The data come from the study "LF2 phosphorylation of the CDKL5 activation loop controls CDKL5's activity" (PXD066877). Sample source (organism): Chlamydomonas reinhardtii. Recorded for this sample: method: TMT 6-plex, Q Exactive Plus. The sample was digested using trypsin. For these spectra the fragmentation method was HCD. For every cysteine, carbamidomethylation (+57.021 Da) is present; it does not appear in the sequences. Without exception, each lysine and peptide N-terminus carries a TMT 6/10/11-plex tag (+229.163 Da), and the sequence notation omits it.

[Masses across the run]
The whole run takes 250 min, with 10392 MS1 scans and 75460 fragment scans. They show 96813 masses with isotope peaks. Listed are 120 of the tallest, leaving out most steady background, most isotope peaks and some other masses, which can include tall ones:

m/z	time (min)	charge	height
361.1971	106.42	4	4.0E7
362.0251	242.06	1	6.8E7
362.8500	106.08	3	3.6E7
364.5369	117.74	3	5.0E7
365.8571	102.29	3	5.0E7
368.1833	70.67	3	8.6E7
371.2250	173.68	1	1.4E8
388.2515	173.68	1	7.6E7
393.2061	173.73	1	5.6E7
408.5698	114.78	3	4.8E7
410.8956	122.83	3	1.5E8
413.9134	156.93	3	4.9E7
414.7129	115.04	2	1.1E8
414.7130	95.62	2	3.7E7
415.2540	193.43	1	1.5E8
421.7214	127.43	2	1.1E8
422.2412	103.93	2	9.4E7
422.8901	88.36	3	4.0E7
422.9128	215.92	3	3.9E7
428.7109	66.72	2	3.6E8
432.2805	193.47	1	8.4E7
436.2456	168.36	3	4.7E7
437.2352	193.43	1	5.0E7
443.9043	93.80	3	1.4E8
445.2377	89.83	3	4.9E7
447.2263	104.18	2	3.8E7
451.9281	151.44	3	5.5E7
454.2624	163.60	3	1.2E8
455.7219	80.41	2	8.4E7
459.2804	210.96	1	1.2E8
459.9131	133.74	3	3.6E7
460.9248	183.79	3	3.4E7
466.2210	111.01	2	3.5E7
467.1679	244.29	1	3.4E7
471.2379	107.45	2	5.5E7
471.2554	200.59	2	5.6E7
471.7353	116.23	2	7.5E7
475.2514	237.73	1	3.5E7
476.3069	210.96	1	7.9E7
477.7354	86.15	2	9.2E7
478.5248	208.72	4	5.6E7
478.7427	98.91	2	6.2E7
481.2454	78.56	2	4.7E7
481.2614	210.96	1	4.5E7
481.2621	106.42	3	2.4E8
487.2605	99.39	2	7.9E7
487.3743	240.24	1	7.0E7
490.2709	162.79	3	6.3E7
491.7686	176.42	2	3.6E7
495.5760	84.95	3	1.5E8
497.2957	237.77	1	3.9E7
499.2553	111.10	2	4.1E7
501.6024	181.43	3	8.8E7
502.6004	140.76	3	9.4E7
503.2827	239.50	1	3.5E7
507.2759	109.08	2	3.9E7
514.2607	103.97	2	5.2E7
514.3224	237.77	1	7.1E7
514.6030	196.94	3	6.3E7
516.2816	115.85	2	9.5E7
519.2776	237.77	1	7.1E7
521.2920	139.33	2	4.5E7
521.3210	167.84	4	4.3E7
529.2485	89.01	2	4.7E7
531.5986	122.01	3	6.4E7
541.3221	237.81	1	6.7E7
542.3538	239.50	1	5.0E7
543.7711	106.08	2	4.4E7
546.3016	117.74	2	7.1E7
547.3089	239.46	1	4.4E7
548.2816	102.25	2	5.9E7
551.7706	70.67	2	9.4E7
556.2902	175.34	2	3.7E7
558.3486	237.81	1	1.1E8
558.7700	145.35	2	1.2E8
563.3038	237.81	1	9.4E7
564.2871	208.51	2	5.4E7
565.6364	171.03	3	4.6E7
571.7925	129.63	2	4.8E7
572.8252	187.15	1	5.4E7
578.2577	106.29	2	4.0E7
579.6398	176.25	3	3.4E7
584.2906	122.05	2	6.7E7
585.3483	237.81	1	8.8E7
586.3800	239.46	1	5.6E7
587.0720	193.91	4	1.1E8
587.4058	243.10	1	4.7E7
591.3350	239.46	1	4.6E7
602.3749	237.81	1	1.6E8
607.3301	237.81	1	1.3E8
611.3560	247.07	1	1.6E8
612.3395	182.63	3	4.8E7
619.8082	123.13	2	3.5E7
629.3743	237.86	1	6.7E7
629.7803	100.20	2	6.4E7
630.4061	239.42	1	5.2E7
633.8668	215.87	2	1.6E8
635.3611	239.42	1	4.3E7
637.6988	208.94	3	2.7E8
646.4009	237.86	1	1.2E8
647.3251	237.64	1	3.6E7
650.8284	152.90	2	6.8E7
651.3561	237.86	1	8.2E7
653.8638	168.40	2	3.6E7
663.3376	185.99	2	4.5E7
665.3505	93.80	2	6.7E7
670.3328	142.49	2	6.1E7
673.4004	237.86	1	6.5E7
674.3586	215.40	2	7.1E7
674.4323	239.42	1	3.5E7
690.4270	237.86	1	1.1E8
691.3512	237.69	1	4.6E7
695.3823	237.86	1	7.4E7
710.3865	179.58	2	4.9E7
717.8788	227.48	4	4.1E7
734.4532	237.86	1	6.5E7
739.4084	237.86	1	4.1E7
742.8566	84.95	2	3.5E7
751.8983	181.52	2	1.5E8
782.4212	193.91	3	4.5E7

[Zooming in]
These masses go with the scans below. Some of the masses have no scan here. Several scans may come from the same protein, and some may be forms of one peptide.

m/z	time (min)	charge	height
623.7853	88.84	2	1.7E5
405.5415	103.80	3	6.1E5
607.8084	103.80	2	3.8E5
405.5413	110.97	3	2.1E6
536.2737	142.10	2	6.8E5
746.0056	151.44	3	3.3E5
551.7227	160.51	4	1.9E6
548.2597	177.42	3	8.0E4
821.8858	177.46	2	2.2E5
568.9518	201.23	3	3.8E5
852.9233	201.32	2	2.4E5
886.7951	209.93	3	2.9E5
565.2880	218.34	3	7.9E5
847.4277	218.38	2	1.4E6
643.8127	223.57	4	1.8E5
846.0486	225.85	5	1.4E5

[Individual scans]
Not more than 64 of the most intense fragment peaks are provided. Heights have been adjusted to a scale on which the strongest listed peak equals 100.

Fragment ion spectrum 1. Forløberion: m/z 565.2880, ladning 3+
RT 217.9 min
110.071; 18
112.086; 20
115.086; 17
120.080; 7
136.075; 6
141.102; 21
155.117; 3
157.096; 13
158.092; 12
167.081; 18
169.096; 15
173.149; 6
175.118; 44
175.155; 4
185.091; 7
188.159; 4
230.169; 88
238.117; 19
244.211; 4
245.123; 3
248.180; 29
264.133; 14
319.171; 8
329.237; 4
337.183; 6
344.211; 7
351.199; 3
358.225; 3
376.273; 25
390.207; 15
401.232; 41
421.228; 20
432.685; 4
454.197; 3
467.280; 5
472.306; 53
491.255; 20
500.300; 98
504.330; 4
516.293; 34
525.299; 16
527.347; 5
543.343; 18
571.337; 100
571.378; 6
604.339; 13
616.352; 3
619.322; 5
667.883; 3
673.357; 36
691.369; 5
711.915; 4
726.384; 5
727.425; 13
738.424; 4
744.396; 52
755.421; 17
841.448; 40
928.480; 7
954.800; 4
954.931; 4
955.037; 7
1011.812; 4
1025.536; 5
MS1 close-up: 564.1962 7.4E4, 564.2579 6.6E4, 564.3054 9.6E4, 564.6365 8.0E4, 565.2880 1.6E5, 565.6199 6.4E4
Peak identities: 175.118: y1 +R; 319.171: y3 +GS; 390.207: y4 +A; 491.255: y5 +T; 604.339: y6 +L; 344.211: b2 +GG; 401.232: b3 +G; 500.300: b4 +V; 571.337: b5 +A; 755.421: b7 +PS; 158.092: y1-NH3; 245.123: y2-NH3; 673.357: y7-H3PO4; 337.183: y7-H3PO4^2+; 744.396: y8-H3PO4; 841.448: y9-H3PO4; 421.228: y9-H3PO4^2+; 928.480: y10-H3PO4; 1025.536: y11-H3PO4; 472.306: a4; 543.343: a5; 727.425: a7; 141.102: int. AP-CO; 157.096: int. GV; 167.081: int. PS-H2O; 169.096: int. AP; 185.091: int. PS; 112.086: immonium R-NH3; 230.169: tag ion
Peptide matches: {"GGGVAPSPAS(+79.97)LTAGSR": 0.99}

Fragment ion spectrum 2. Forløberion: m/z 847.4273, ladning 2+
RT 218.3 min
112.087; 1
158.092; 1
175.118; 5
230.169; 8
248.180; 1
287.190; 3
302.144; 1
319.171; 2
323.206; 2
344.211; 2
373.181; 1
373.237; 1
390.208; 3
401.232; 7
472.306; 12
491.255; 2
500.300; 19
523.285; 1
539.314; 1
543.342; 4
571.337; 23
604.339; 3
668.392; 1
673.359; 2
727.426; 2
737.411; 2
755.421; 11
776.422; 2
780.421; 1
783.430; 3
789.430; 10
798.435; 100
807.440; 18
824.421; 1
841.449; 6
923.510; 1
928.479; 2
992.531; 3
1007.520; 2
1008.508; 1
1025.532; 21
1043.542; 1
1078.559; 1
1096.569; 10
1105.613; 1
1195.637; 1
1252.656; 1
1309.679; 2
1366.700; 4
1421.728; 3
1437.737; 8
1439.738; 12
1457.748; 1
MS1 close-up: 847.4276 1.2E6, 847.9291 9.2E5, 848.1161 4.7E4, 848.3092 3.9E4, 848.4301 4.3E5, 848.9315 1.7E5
The same neutral mass as scan 1, at another charge and at about the same time. Shared peaks include that scan's b4, b5, b7, y1, y3, y4, y5 and y6.
Peak identities: 175.118: y1 +R; 319.171: y3 +GS; 390.208: y4 +A; 491.255: y5 +T; 604.339: y6 +L; 287.190: b1 +G; 344.211: b2 +G; 401.232: b3 +G; 500.300: b4 +V; 571.337: b5 +A; 668.392: b6 +P; 755.421: b7 +S; 923.510: b9 +PA; 158.092: y1-NH3; 302.144: y3-NH3; 373.181: y4-NH3; 673.359: y7-H3PO4; 841.449: y9-H3PO4; 928.479: y10-H3PO4; 1025.532: y11-H3PO4; 1096.569: y12-H3PO4; 1195.637: y13-H3PO4; 1252.656: y14-H3PO4; 1309.679: y15-H3PO4; 737.411: b7-H2O; 992.531: b10-H3PO4; 1105.613: b11-H3PO4; 373.237: a3; 472.306: a4; 543.342: a5; 727.426: a7; 798.435: parent-H3PO4^2+; 112.087: immonium R-NH3; 230.169: tag ion
Peptide matches: {"GGGVAPSPAS(+79.97)LTAGSR": 0.99}

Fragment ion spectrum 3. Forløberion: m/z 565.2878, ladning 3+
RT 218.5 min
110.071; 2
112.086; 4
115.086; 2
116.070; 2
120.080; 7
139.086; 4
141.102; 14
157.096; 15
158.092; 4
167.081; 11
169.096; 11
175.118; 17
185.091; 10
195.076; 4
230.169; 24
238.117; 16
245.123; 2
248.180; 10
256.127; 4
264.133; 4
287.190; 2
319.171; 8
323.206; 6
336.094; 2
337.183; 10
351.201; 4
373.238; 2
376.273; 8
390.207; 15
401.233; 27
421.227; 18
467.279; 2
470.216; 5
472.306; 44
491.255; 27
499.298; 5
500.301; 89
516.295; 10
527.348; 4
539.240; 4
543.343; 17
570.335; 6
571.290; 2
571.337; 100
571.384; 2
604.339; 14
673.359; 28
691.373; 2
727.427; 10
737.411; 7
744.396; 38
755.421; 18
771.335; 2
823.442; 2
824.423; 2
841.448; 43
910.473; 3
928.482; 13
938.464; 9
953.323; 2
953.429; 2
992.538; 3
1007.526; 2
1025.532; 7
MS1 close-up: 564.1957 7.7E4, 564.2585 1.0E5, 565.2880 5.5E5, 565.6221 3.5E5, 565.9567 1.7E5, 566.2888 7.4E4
The same precursor as scan 1. Recurring here: that scan's b4, b5, b7, y1, y3, y4, y5 and y6.
Peak identities: 175.118: y1 +R; 319.171: y3 +GS; 390.207: y4 +A; 491.255: y5 +T; 604.339: y6 +L; 771.335: y7 +S(+79.97); 470.216: y9^2+ +PA; 287.190: b1 +G; 401.233: b3 +GG; 500.301: b4 +V; 571.337: b5 +A; 755.421: b7 +PS; 158.092: y1-NH3; 245.123: y2-NH3; 673.359: y7-H3PO4; 337.183: y7-H3PO4^2+; 744.396: y8-H3PO4; 841.448: y9-H3PO4; 421.227: y9-H3PO4^2+; 928.482: y10-H3PO4; 1025.532: y11-H3PO4; 737.411: b7-H2O; 992.538: b10-H3PO4; 373.238: a3; 472.306: a4; 543.343: a5; 727.427: a7; 141.102: int. AP-CO; 157.096: int. GV; 167.081: int. PS-H2O; 169.096: int. AP; 185.091: int. PS; 238.117: int. APS-H2O; 256.127: int. APS; 336.094: int. PAS(+79.97); 112.086: immonium R-NH3; 230.169: tag ion
Peptide matches: {"GGGVAPSPAS(+79.97)LTAGSR": 0.99}

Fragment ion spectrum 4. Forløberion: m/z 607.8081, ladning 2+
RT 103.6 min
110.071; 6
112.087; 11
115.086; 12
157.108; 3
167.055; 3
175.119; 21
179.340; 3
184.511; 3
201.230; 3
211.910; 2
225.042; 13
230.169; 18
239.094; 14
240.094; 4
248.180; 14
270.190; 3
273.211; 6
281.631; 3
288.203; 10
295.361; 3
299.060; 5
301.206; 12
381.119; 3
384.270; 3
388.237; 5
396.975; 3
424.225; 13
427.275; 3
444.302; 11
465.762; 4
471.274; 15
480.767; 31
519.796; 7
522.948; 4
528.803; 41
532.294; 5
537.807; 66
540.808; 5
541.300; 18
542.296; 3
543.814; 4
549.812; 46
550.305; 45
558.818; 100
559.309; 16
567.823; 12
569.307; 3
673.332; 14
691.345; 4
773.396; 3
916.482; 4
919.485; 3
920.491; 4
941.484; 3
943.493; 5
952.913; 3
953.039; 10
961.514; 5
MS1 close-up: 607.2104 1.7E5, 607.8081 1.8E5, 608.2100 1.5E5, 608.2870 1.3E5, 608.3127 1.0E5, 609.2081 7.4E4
Peak identities: 175.119: y1 +R; 288.203: y2 +L; 444.302: y3 +R; 301.206: b1 +A; 388.237: b2 +S; 157.108: y1-H2O; 270.190: y2-H2O; 427.275: y3-NH3; 542.296: y4-NH3; 471.274: b3-H2O; 673.332: b5-H3PO4; 273.211: a1; 558.818: parent-H3PO4^2+; 112.087: immonium R-NH3; 230.169: tag ion
Peptide matches: {"ASTS(+79.97)DRLR": 0.80, "AST(+79.97)SDRLR": 0.15}
Localization is not certain.

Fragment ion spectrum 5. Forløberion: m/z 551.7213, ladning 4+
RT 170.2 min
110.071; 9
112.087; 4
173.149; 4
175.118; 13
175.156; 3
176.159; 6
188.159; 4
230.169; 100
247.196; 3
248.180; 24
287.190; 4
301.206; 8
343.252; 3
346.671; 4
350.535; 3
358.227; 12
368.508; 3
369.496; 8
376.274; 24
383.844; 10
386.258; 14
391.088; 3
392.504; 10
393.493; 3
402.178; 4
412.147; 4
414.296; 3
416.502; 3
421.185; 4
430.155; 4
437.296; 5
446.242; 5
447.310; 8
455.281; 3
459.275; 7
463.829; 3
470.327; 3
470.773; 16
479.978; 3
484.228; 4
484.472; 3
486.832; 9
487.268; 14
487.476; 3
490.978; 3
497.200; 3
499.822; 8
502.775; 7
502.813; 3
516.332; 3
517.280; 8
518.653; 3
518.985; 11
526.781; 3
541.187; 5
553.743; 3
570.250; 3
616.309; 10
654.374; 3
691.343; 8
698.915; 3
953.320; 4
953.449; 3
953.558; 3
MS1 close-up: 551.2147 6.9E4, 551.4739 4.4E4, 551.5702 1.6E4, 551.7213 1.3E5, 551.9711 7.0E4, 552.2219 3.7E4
Peak identities: none
Peptide matches: unknown

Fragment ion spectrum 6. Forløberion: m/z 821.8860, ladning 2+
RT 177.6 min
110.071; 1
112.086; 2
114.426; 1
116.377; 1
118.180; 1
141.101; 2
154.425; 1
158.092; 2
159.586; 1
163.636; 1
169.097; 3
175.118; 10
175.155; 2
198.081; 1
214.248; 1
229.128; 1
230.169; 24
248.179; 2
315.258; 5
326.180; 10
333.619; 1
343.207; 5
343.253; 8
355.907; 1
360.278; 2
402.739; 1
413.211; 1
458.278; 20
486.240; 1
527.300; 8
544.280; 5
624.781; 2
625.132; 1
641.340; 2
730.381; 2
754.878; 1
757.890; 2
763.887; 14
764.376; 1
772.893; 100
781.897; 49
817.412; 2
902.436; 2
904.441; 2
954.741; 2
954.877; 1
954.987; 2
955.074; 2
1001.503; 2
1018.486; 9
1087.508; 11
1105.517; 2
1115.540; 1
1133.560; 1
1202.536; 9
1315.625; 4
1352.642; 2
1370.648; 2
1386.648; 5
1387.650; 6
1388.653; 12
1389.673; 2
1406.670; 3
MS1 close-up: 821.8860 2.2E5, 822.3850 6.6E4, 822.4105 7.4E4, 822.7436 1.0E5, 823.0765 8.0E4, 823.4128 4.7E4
Peak identities: 175.118: y1 +R; 343.207: y3 +PA; 544.280: y6 +GGS; 730.381: y8 +SV; 817.412: y9 +S; 904.441: y10 +S; 1018.486: y11 +N; 343.253: b1 +L; 458.278: b2 +D; 158.092: y1-NH3; 229.128: y2-NH3; 326.180: y3-NH3; 413.211: y4-NH3; 1087.508: y12-H3PO4; 1202.536: y13-H3PO4; 527.300: b3-H3PO4; 641.340: b4-H3PO4; 902.436: b7-H3PO4; 1001.503: b8-H3PO4; 1115.540: b10-H3PO4; 315.258: a1; 772.893: parent-H3PO4^2+; 141.101: int. PA-CO; 169.097: int. PA; 112.086: immonium R-NH3; 230.169: tag ion
Peptide matches: {"LDS(+79.97)NSSSVGGSPAR": 0.99}

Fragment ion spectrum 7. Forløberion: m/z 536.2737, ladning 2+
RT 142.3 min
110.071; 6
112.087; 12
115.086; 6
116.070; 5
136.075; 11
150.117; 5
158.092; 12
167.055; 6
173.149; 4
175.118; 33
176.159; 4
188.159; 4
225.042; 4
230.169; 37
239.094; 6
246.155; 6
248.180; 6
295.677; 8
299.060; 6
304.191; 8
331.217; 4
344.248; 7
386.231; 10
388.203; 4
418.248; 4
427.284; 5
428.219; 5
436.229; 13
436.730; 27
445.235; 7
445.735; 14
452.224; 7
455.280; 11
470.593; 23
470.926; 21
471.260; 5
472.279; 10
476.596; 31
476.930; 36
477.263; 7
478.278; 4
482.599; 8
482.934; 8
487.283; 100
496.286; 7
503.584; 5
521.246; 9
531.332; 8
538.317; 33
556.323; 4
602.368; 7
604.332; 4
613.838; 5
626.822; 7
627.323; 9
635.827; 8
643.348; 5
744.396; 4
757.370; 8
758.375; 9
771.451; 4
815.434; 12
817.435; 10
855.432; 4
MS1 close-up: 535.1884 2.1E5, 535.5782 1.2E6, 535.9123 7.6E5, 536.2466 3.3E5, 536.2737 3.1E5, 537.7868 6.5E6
Peak identities: 175.118: y1 +R; 246.155: y2 +A; 331.217: b1 +T; 418.248: b2 +S; 531.332: b3 +L; 602.368: b4 +A; 158.092: y1-NH3; 556.323: y6-H3PO4; 643.348: y7-H3PO4; 487.283: parent-H3PO4^2+; 112.087: immonium R-NH3; 230.169: tag ion
Peptide matches: {"TSLAGS(+79.97)AR": 0.99}

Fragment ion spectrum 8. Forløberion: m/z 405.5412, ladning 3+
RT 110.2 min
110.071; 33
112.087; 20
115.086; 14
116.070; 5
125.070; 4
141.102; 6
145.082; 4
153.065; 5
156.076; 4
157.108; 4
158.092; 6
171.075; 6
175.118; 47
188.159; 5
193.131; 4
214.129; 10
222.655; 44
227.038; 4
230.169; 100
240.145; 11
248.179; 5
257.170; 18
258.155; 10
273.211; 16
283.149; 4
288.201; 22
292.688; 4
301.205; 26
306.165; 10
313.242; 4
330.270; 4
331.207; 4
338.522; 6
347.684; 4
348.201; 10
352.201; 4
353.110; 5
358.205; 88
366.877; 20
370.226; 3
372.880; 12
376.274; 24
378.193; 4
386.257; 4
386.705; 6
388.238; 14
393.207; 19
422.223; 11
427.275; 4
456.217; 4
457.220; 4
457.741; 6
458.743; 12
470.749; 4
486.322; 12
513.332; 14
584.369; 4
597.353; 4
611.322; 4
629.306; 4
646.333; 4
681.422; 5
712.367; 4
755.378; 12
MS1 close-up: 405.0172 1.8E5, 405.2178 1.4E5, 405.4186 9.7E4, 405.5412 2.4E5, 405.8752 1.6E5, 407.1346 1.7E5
Peak identities: 175.118: y1 +R; 288.201: y2 +L; 222.655: y3^2+ +R; 301.205: b1 +A; 388.238: b2 +S; 157.108: y1-H2O; 158.092: y1-NH3; 427.275: y3-NH3; 370.226: b2-H2O; 273.211: a1; 372.880: parent-H3PO4^3+; 112.087: immonium R-NH3; 230.169: tag ion
Peptide matches: {"ASTS(+79.97)DRLR": 0.65, "AST(+79.97)SDRLR": 0.30}
Localization is not certain.

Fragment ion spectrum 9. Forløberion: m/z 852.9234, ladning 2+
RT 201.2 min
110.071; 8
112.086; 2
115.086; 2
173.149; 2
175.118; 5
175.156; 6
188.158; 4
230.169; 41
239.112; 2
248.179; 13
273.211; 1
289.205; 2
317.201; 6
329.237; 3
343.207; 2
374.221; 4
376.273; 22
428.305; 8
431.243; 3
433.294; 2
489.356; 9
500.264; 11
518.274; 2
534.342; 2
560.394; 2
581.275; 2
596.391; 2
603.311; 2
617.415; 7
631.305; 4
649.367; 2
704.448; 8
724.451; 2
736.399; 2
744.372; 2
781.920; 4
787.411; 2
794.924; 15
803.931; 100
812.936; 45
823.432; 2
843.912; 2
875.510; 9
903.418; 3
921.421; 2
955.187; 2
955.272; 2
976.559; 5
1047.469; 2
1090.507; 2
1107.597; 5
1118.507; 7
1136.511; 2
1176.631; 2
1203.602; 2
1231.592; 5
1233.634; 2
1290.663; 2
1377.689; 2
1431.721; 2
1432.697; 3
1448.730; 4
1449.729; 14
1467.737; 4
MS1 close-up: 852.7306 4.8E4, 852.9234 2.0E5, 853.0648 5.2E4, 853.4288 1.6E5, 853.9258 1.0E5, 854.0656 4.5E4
Peak identities: 376.273: y1 +K; 489.356: y2 +L; 560.394: y3 +A; 617.415: y4 +G; 704.448: y5 +S; 875.510: y7 +GN; 976.559: y8 +T; 1107.597: y9 +M; 317.201: b1 +S; 374.221: b2 +G; 431.243: b3 +G; 1233.634: y11-H3PO4; 1290.663: y12-H3PO4; 500.264: b4-H3PO4; 631.305: b5-H3PO4; 903.418: b8-H3PO4; 1047.469: b10-H3PO4; 1118.507: b11-H3PO4; 1231.592: b12-H3PO4; 289.205: a1; 803.931: parent-H3PO4^2+; 843.912: parent-H2O^2+; 230.169: tag ion
Peptide matches: {"SGGS(+79.97)MTGNSGALK": 0.98}

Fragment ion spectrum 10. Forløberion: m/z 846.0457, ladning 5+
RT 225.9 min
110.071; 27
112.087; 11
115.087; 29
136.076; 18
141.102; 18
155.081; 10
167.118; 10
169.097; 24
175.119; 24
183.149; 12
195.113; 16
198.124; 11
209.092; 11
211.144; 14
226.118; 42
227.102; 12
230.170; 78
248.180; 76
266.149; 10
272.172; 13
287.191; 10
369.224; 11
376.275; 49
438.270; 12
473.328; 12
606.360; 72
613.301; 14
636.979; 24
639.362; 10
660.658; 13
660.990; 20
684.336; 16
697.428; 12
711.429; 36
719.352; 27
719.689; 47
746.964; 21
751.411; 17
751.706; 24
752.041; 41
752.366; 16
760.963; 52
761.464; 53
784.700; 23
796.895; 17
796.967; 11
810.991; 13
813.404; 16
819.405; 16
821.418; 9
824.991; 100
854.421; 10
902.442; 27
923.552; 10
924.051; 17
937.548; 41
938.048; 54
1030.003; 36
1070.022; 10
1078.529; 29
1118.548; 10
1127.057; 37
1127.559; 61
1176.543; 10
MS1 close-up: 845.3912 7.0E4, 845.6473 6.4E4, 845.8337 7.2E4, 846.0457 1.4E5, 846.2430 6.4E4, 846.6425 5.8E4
Peak identities: 175.119: y1 +R; 272.172: y2 +P; 369.224: y3 +P; 751.411: y7; 819.405: y15^2+; 287.191: b1 +G; 639.362: b5; 606.360: b9^2+; 711.429: b11^2+ +PL; 760.963: b12^2+ +V; 824.991: b13^2+ +Q; 937.548: b15^2+ +PQ; 902.442: y17-H3PO4^2+; 1030.003: y20-H3PO4^2+; 1078.529: y21-H3PO4^2+; 1127.057: y22-H3PO4^2+; 266.149: int. PPA; 438.270: int. PLVQ; 112.087: immonium R-NH3; 230.170: tag ion; 761.464: b12^2+ 13C; 938.048: b15^2+ 13C; 1127.559: y22-H3PO4^2+ 13C
Peptide matches: {"GPPTGAGSKPLVQPQPPPASPS(+79.97)GSELCSPRPPSTPPR with an M+2 precursor": 0.60, "GPPTGAGSKPLVQPQPPPAS(+79.97)PSGSELCSPRPPSTPPR with an M+2 precursor": 0.15, "GPPTGAGSKPLVQPQPPPASPSGSELCS(+79.97)PRPPSTPPR with an M+2 precursor": 0.10, "none of these": 0.15}
Localization is not certain.

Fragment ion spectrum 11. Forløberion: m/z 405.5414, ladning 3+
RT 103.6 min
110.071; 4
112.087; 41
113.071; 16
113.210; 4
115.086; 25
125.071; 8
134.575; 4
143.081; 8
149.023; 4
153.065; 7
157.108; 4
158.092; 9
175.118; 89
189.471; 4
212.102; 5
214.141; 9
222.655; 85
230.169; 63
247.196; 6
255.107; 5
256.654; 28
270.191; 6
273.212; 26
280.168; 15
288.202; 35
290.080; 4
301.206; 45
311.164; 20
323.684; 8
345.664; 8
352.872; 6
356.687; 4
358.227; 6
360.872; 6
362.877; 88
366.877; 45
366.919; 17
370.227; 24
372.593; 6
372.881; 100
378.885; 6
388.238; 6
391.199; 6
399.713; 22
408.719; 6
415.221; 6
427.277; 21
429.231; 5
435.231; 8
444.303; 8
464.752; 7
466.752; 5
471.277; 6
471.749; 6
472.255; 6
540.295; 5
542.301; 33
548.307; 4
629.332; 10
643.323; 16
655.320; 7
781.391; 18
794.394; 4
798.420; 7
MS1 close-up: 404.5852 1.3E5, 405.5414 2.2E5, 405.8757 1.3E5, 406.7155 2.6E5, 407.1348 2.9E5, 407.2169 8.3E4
Peak identities: 175.118: y1 +R; 288.202: y2 +L; 444.303: y3 +R; 222.655: y3^2+; 280.168: y4^2+ +D; 323.684: y5^2+ +S; 301.206: b1 +A; 388.238: b2 +S; 157.108: y1-H2O; 158.092: y1-NH3; 270.191: y2-H2O; 427.277: y3-NH3; 214.141: y3-NH3^2+; 542.301: y4-NH3; 629.332: y5-NH3; 408.719: y7-H3PO4^2+; 370.227: b2-H2O; 471.277: b3-H3PO4; 415.221: b6-H3PO4^2+; 273.212: a1; 372.881: parent-H3PO4^3+; 112.087: immonium R-NH3; 230.169: tag ion
Peptide matches: {"AST(+79.97)SDRLR": 0.70, "AS(+79.97)TSDRLR": 0.25, "ASTS(+79.97)DRLR": 0.05}
Localization is not certain.

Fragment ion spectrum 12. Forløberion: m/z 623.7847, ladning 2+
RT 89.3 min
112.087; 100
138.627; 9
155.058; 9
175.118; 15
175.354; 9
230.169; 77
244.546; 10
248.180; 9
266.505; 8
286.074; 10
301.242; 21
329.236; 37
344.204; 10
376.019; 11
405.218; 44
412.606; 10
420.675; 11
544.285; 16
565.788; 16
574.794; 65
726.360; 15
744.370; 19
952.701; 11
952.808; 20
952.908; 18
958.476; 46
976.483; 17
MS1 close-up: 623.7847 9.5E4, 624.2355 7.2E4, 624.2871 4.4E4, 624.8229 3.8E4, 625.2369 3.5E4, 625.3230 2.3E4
Peak identities: none
Peptide matches: no confident match

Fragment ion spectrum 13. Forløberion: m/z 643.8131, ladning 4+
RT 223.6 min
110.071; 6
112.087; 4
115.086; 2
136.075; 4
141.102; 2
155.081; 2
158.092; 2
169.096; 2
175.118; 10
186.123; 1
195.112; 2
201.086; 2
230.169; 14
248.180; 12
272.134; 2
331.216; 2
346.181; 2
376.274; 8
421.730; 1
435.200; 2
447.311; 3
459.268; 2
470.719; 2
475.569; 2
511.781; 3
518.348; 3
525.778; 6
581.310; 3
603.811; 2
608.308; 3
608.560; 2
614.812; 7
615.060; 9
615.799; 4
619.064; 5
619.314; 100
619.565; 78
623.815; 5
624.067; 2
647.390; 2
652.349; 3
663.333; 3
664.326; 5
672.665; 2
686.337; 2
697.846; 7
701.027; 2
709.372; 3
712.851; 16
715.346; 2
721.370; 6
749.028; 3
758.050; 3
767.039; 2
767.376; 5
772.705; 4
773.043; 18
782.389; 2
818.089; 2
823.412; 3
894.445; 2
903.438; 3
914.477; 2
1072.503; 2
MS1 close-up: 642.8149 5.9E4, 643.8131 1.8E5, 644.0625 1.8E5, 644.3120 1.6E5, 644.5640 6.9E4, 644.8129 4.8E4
Peak identities: 175.118: y1 +R; 459.268: y5; 158.092: y1-NH3; 112.087: immonium R-NH3; 230.169: tag ion
Peptide matches: {"PDDDEVM(+15.99)PDLTPTALDAAAAAAR with an M+1 precursor": 0.25, "none of these": 0.75}

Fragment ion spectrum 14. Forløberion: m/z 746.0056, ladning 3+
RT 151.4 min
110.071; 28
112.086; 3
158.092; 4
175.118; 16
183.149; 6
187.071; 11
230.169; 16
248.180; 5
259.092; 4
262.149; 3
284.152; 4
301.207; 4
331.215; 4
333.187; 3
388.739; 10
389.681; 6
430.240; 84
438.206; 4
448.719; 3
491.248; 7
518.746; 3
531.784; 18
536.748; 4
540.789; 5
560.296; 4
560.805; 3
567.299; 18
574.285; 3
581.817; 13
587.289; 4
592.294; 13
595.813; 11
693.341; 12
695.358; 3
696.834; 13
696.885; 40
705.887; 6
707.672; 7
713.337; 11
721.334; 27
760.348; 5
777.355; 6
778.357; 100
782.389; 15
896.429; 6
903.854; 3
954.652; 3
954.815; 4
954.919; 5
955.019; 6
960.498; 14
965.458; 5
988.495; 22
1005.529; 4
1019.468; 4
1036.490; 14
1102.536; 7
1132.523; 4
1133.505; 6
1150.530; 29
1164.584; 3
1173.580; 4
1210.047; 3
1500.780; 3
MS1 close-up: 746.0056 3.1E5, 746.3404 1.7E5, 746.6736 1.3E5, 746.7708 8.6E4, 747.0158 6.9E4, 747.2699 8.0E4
Peak identities: 175.118: y1 +R; 262.149: y2 +S; 333.187: y3 +A; 430.240: y4 +P; 567.299: y5 +H; 284.152: y5^2+; 695.358: y6 +Q; 782.389: y7 +S; 896.429: y8 +N; 448.719: y8^2+; 331.215: b1 +T; 491.248: b2 +C; 592.294: b3 +T; 721.334: b4 +E; 778.357: b5 +G; 988.495: b7 +PI; 1102.536: b8 +N; 1173.580: b9 +A; 158.092: y1-NH3; 965.458: y9-H3PO4; 1036.490: y10-H3PO4; 518.746: y10-H3PO4^2+; 1150.530: y11-H3PO4; 574.285: b3-H2O; 760.348: b5-H2O; 693.341: a4; 960.498: a7; 187.071: int. EG; 110.071: immonium H; 112.086: immonium R-NH3; 230.169: tag ion
Peptide matches: {"TCTEGPINAS(+79.97)NSQHPASR": 0.99}

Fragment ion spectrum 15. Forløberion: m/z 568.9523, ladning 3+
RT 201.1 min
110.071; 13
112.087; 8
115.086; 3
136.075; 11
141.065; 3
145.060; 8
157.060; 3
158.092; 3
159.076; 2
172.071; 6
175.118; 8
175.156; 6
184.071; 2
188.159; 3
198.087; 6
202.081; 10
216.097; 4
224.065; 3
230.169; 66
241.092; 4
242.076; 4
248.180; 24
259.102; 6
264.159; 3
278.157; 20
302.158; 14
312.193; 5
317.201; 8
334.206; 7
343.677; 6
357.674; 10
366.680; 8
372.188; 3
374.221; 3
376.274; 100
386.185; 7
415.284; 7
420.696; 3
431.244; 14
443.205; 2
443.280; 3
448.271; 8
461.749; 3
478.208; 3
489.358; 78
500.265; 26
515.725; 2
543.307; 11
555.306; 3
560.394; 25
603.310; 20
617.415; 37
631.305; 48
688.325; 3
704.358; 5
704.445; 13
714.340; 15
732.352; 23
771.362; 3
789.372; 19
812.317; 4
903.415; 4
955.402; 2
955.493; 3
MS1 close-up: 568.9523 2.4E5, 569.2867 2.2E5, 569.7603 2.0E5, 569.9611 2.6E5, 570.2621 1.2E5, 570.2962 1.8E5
The same neutral mass as scan 9, in a different charge state and at about the same time. Shared peaks include scan 9's b1, b2, b3, y1, y2, y3, y4 and y5.
Peak identities: 376.274: y1 +K; 489.358: y2 +L; 560.394: y3 +A; 617.415: y4 +G; 704.445: y5 +S; 317.201: b1 +S; 374.221: b2 +G; 431.244: b3 +G; 500.265: b4-H3PO4; 631.305: b5-H3PO4; 732.352: b6-H3PO4; 812.317: b6-H2O; 789.372: b7-H3PO4; 903.415: b8-H3PO4; 141.065: int. TG-H2O; 145.060: int. SG; 159.076: int. TG; 172.071: int. GN; 184.071: int. NS-H2O; 198.087: int. SGA-H2O; 202.081: int. NS; 216.097: int. SGA; 241.092: int. GNS-H2O; 259.102: int. GNS; 230.169: tag ion
Peptide matches: {"SGGS(+79.97)MTGNSGALK": 0.98}

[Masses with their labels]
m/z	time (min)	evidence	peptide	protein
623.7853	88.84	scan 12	unknown	-
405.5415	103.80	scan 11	AST(+79.97)SDRLR (site uncertain)	Nephrocystin 3-like N-terminal domain-containing protein (A0A2K3DMC9)
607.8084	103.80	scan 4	ASTS(+79.97)DRLR (site uncertain)	Nephrocystin 3-like N-terminal domain-containing protein (A0A2K3DMC9)
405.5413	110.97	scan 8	ASTS(+79.97)DRLR (site uncertain)	Nephrocystin 3-like N-terminal domain-containing protein (A0A2K3DMC9)
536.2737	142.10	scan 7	TSLAGS(+79.97)AR	Nephrocystin 3-like N-terminal domain-containing protein (A0A2K3DMC9)
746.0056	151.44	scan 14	TCTEGPINAS(+79.97)NSQHPASR	Nephrocystin 3-like N-terminal domain-containing protein (A0A2K3DMC9)
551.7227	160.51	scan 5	unknown	-
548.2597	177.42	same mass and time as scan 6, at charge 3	LDS(+79.97)NSSSVGGSPAR	Nephrocystin 3-like N-terminal domain-containing protein (A0A2K3DMC9)
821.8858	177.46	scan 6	LDS(+79.97)NSSSVGGSPAR	Nephrocystin 3-like N-terminal domain-containing protein (A0A2K3DMC9)
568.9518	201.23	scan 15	SGGS(+79.97)MTGNSGALK	Uncharacterized protein (A0A2K3DQB9)
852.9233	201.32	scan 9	SGGS(+79.97)MTGNSGALK	Uncharacterized protein (A0A2K3DQB9)
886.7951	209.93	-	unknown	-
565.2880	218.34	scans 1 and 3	GGGVAPSPAS(+79.97)LTAGSR	Nephrocystin 3-like N-terminal domain-containing protein (A0A2K3DMC9)
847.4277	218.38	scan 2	GGGVAPSPAS(+79.97)LTAGSR	Nephrocystin 3-like N-terminal domain-containing protein (A0A2K3DMC9)
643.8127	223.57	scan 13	PDDDEVM(+15.99)PDLTPTALDAAAAAAR with an M+1 precursor (only a guess)	-
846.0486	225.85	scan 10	GPPTGAGSKPLVQPQPPPASPS(+79.97)GSELCSPRPPSTPPR with an M+2 precursor (site uncertain)	Nephrocystin 3-like N-terminal domain-containing protein (A0A2K3DMC9)

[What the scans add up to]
- Scans 1, 2, 3, 4, 6, 7, 8, 10, 11 and 14: 6 peptides of Nephrocystin 3-like N-terminal domain-containing protein (CHLRE_06g256600v5, A0A2K3DMC9). These scans cover residues 45-62, 250-263, 590-605, 1290-1326, 1735-1742 and 1810-1817 of its 1834 residues.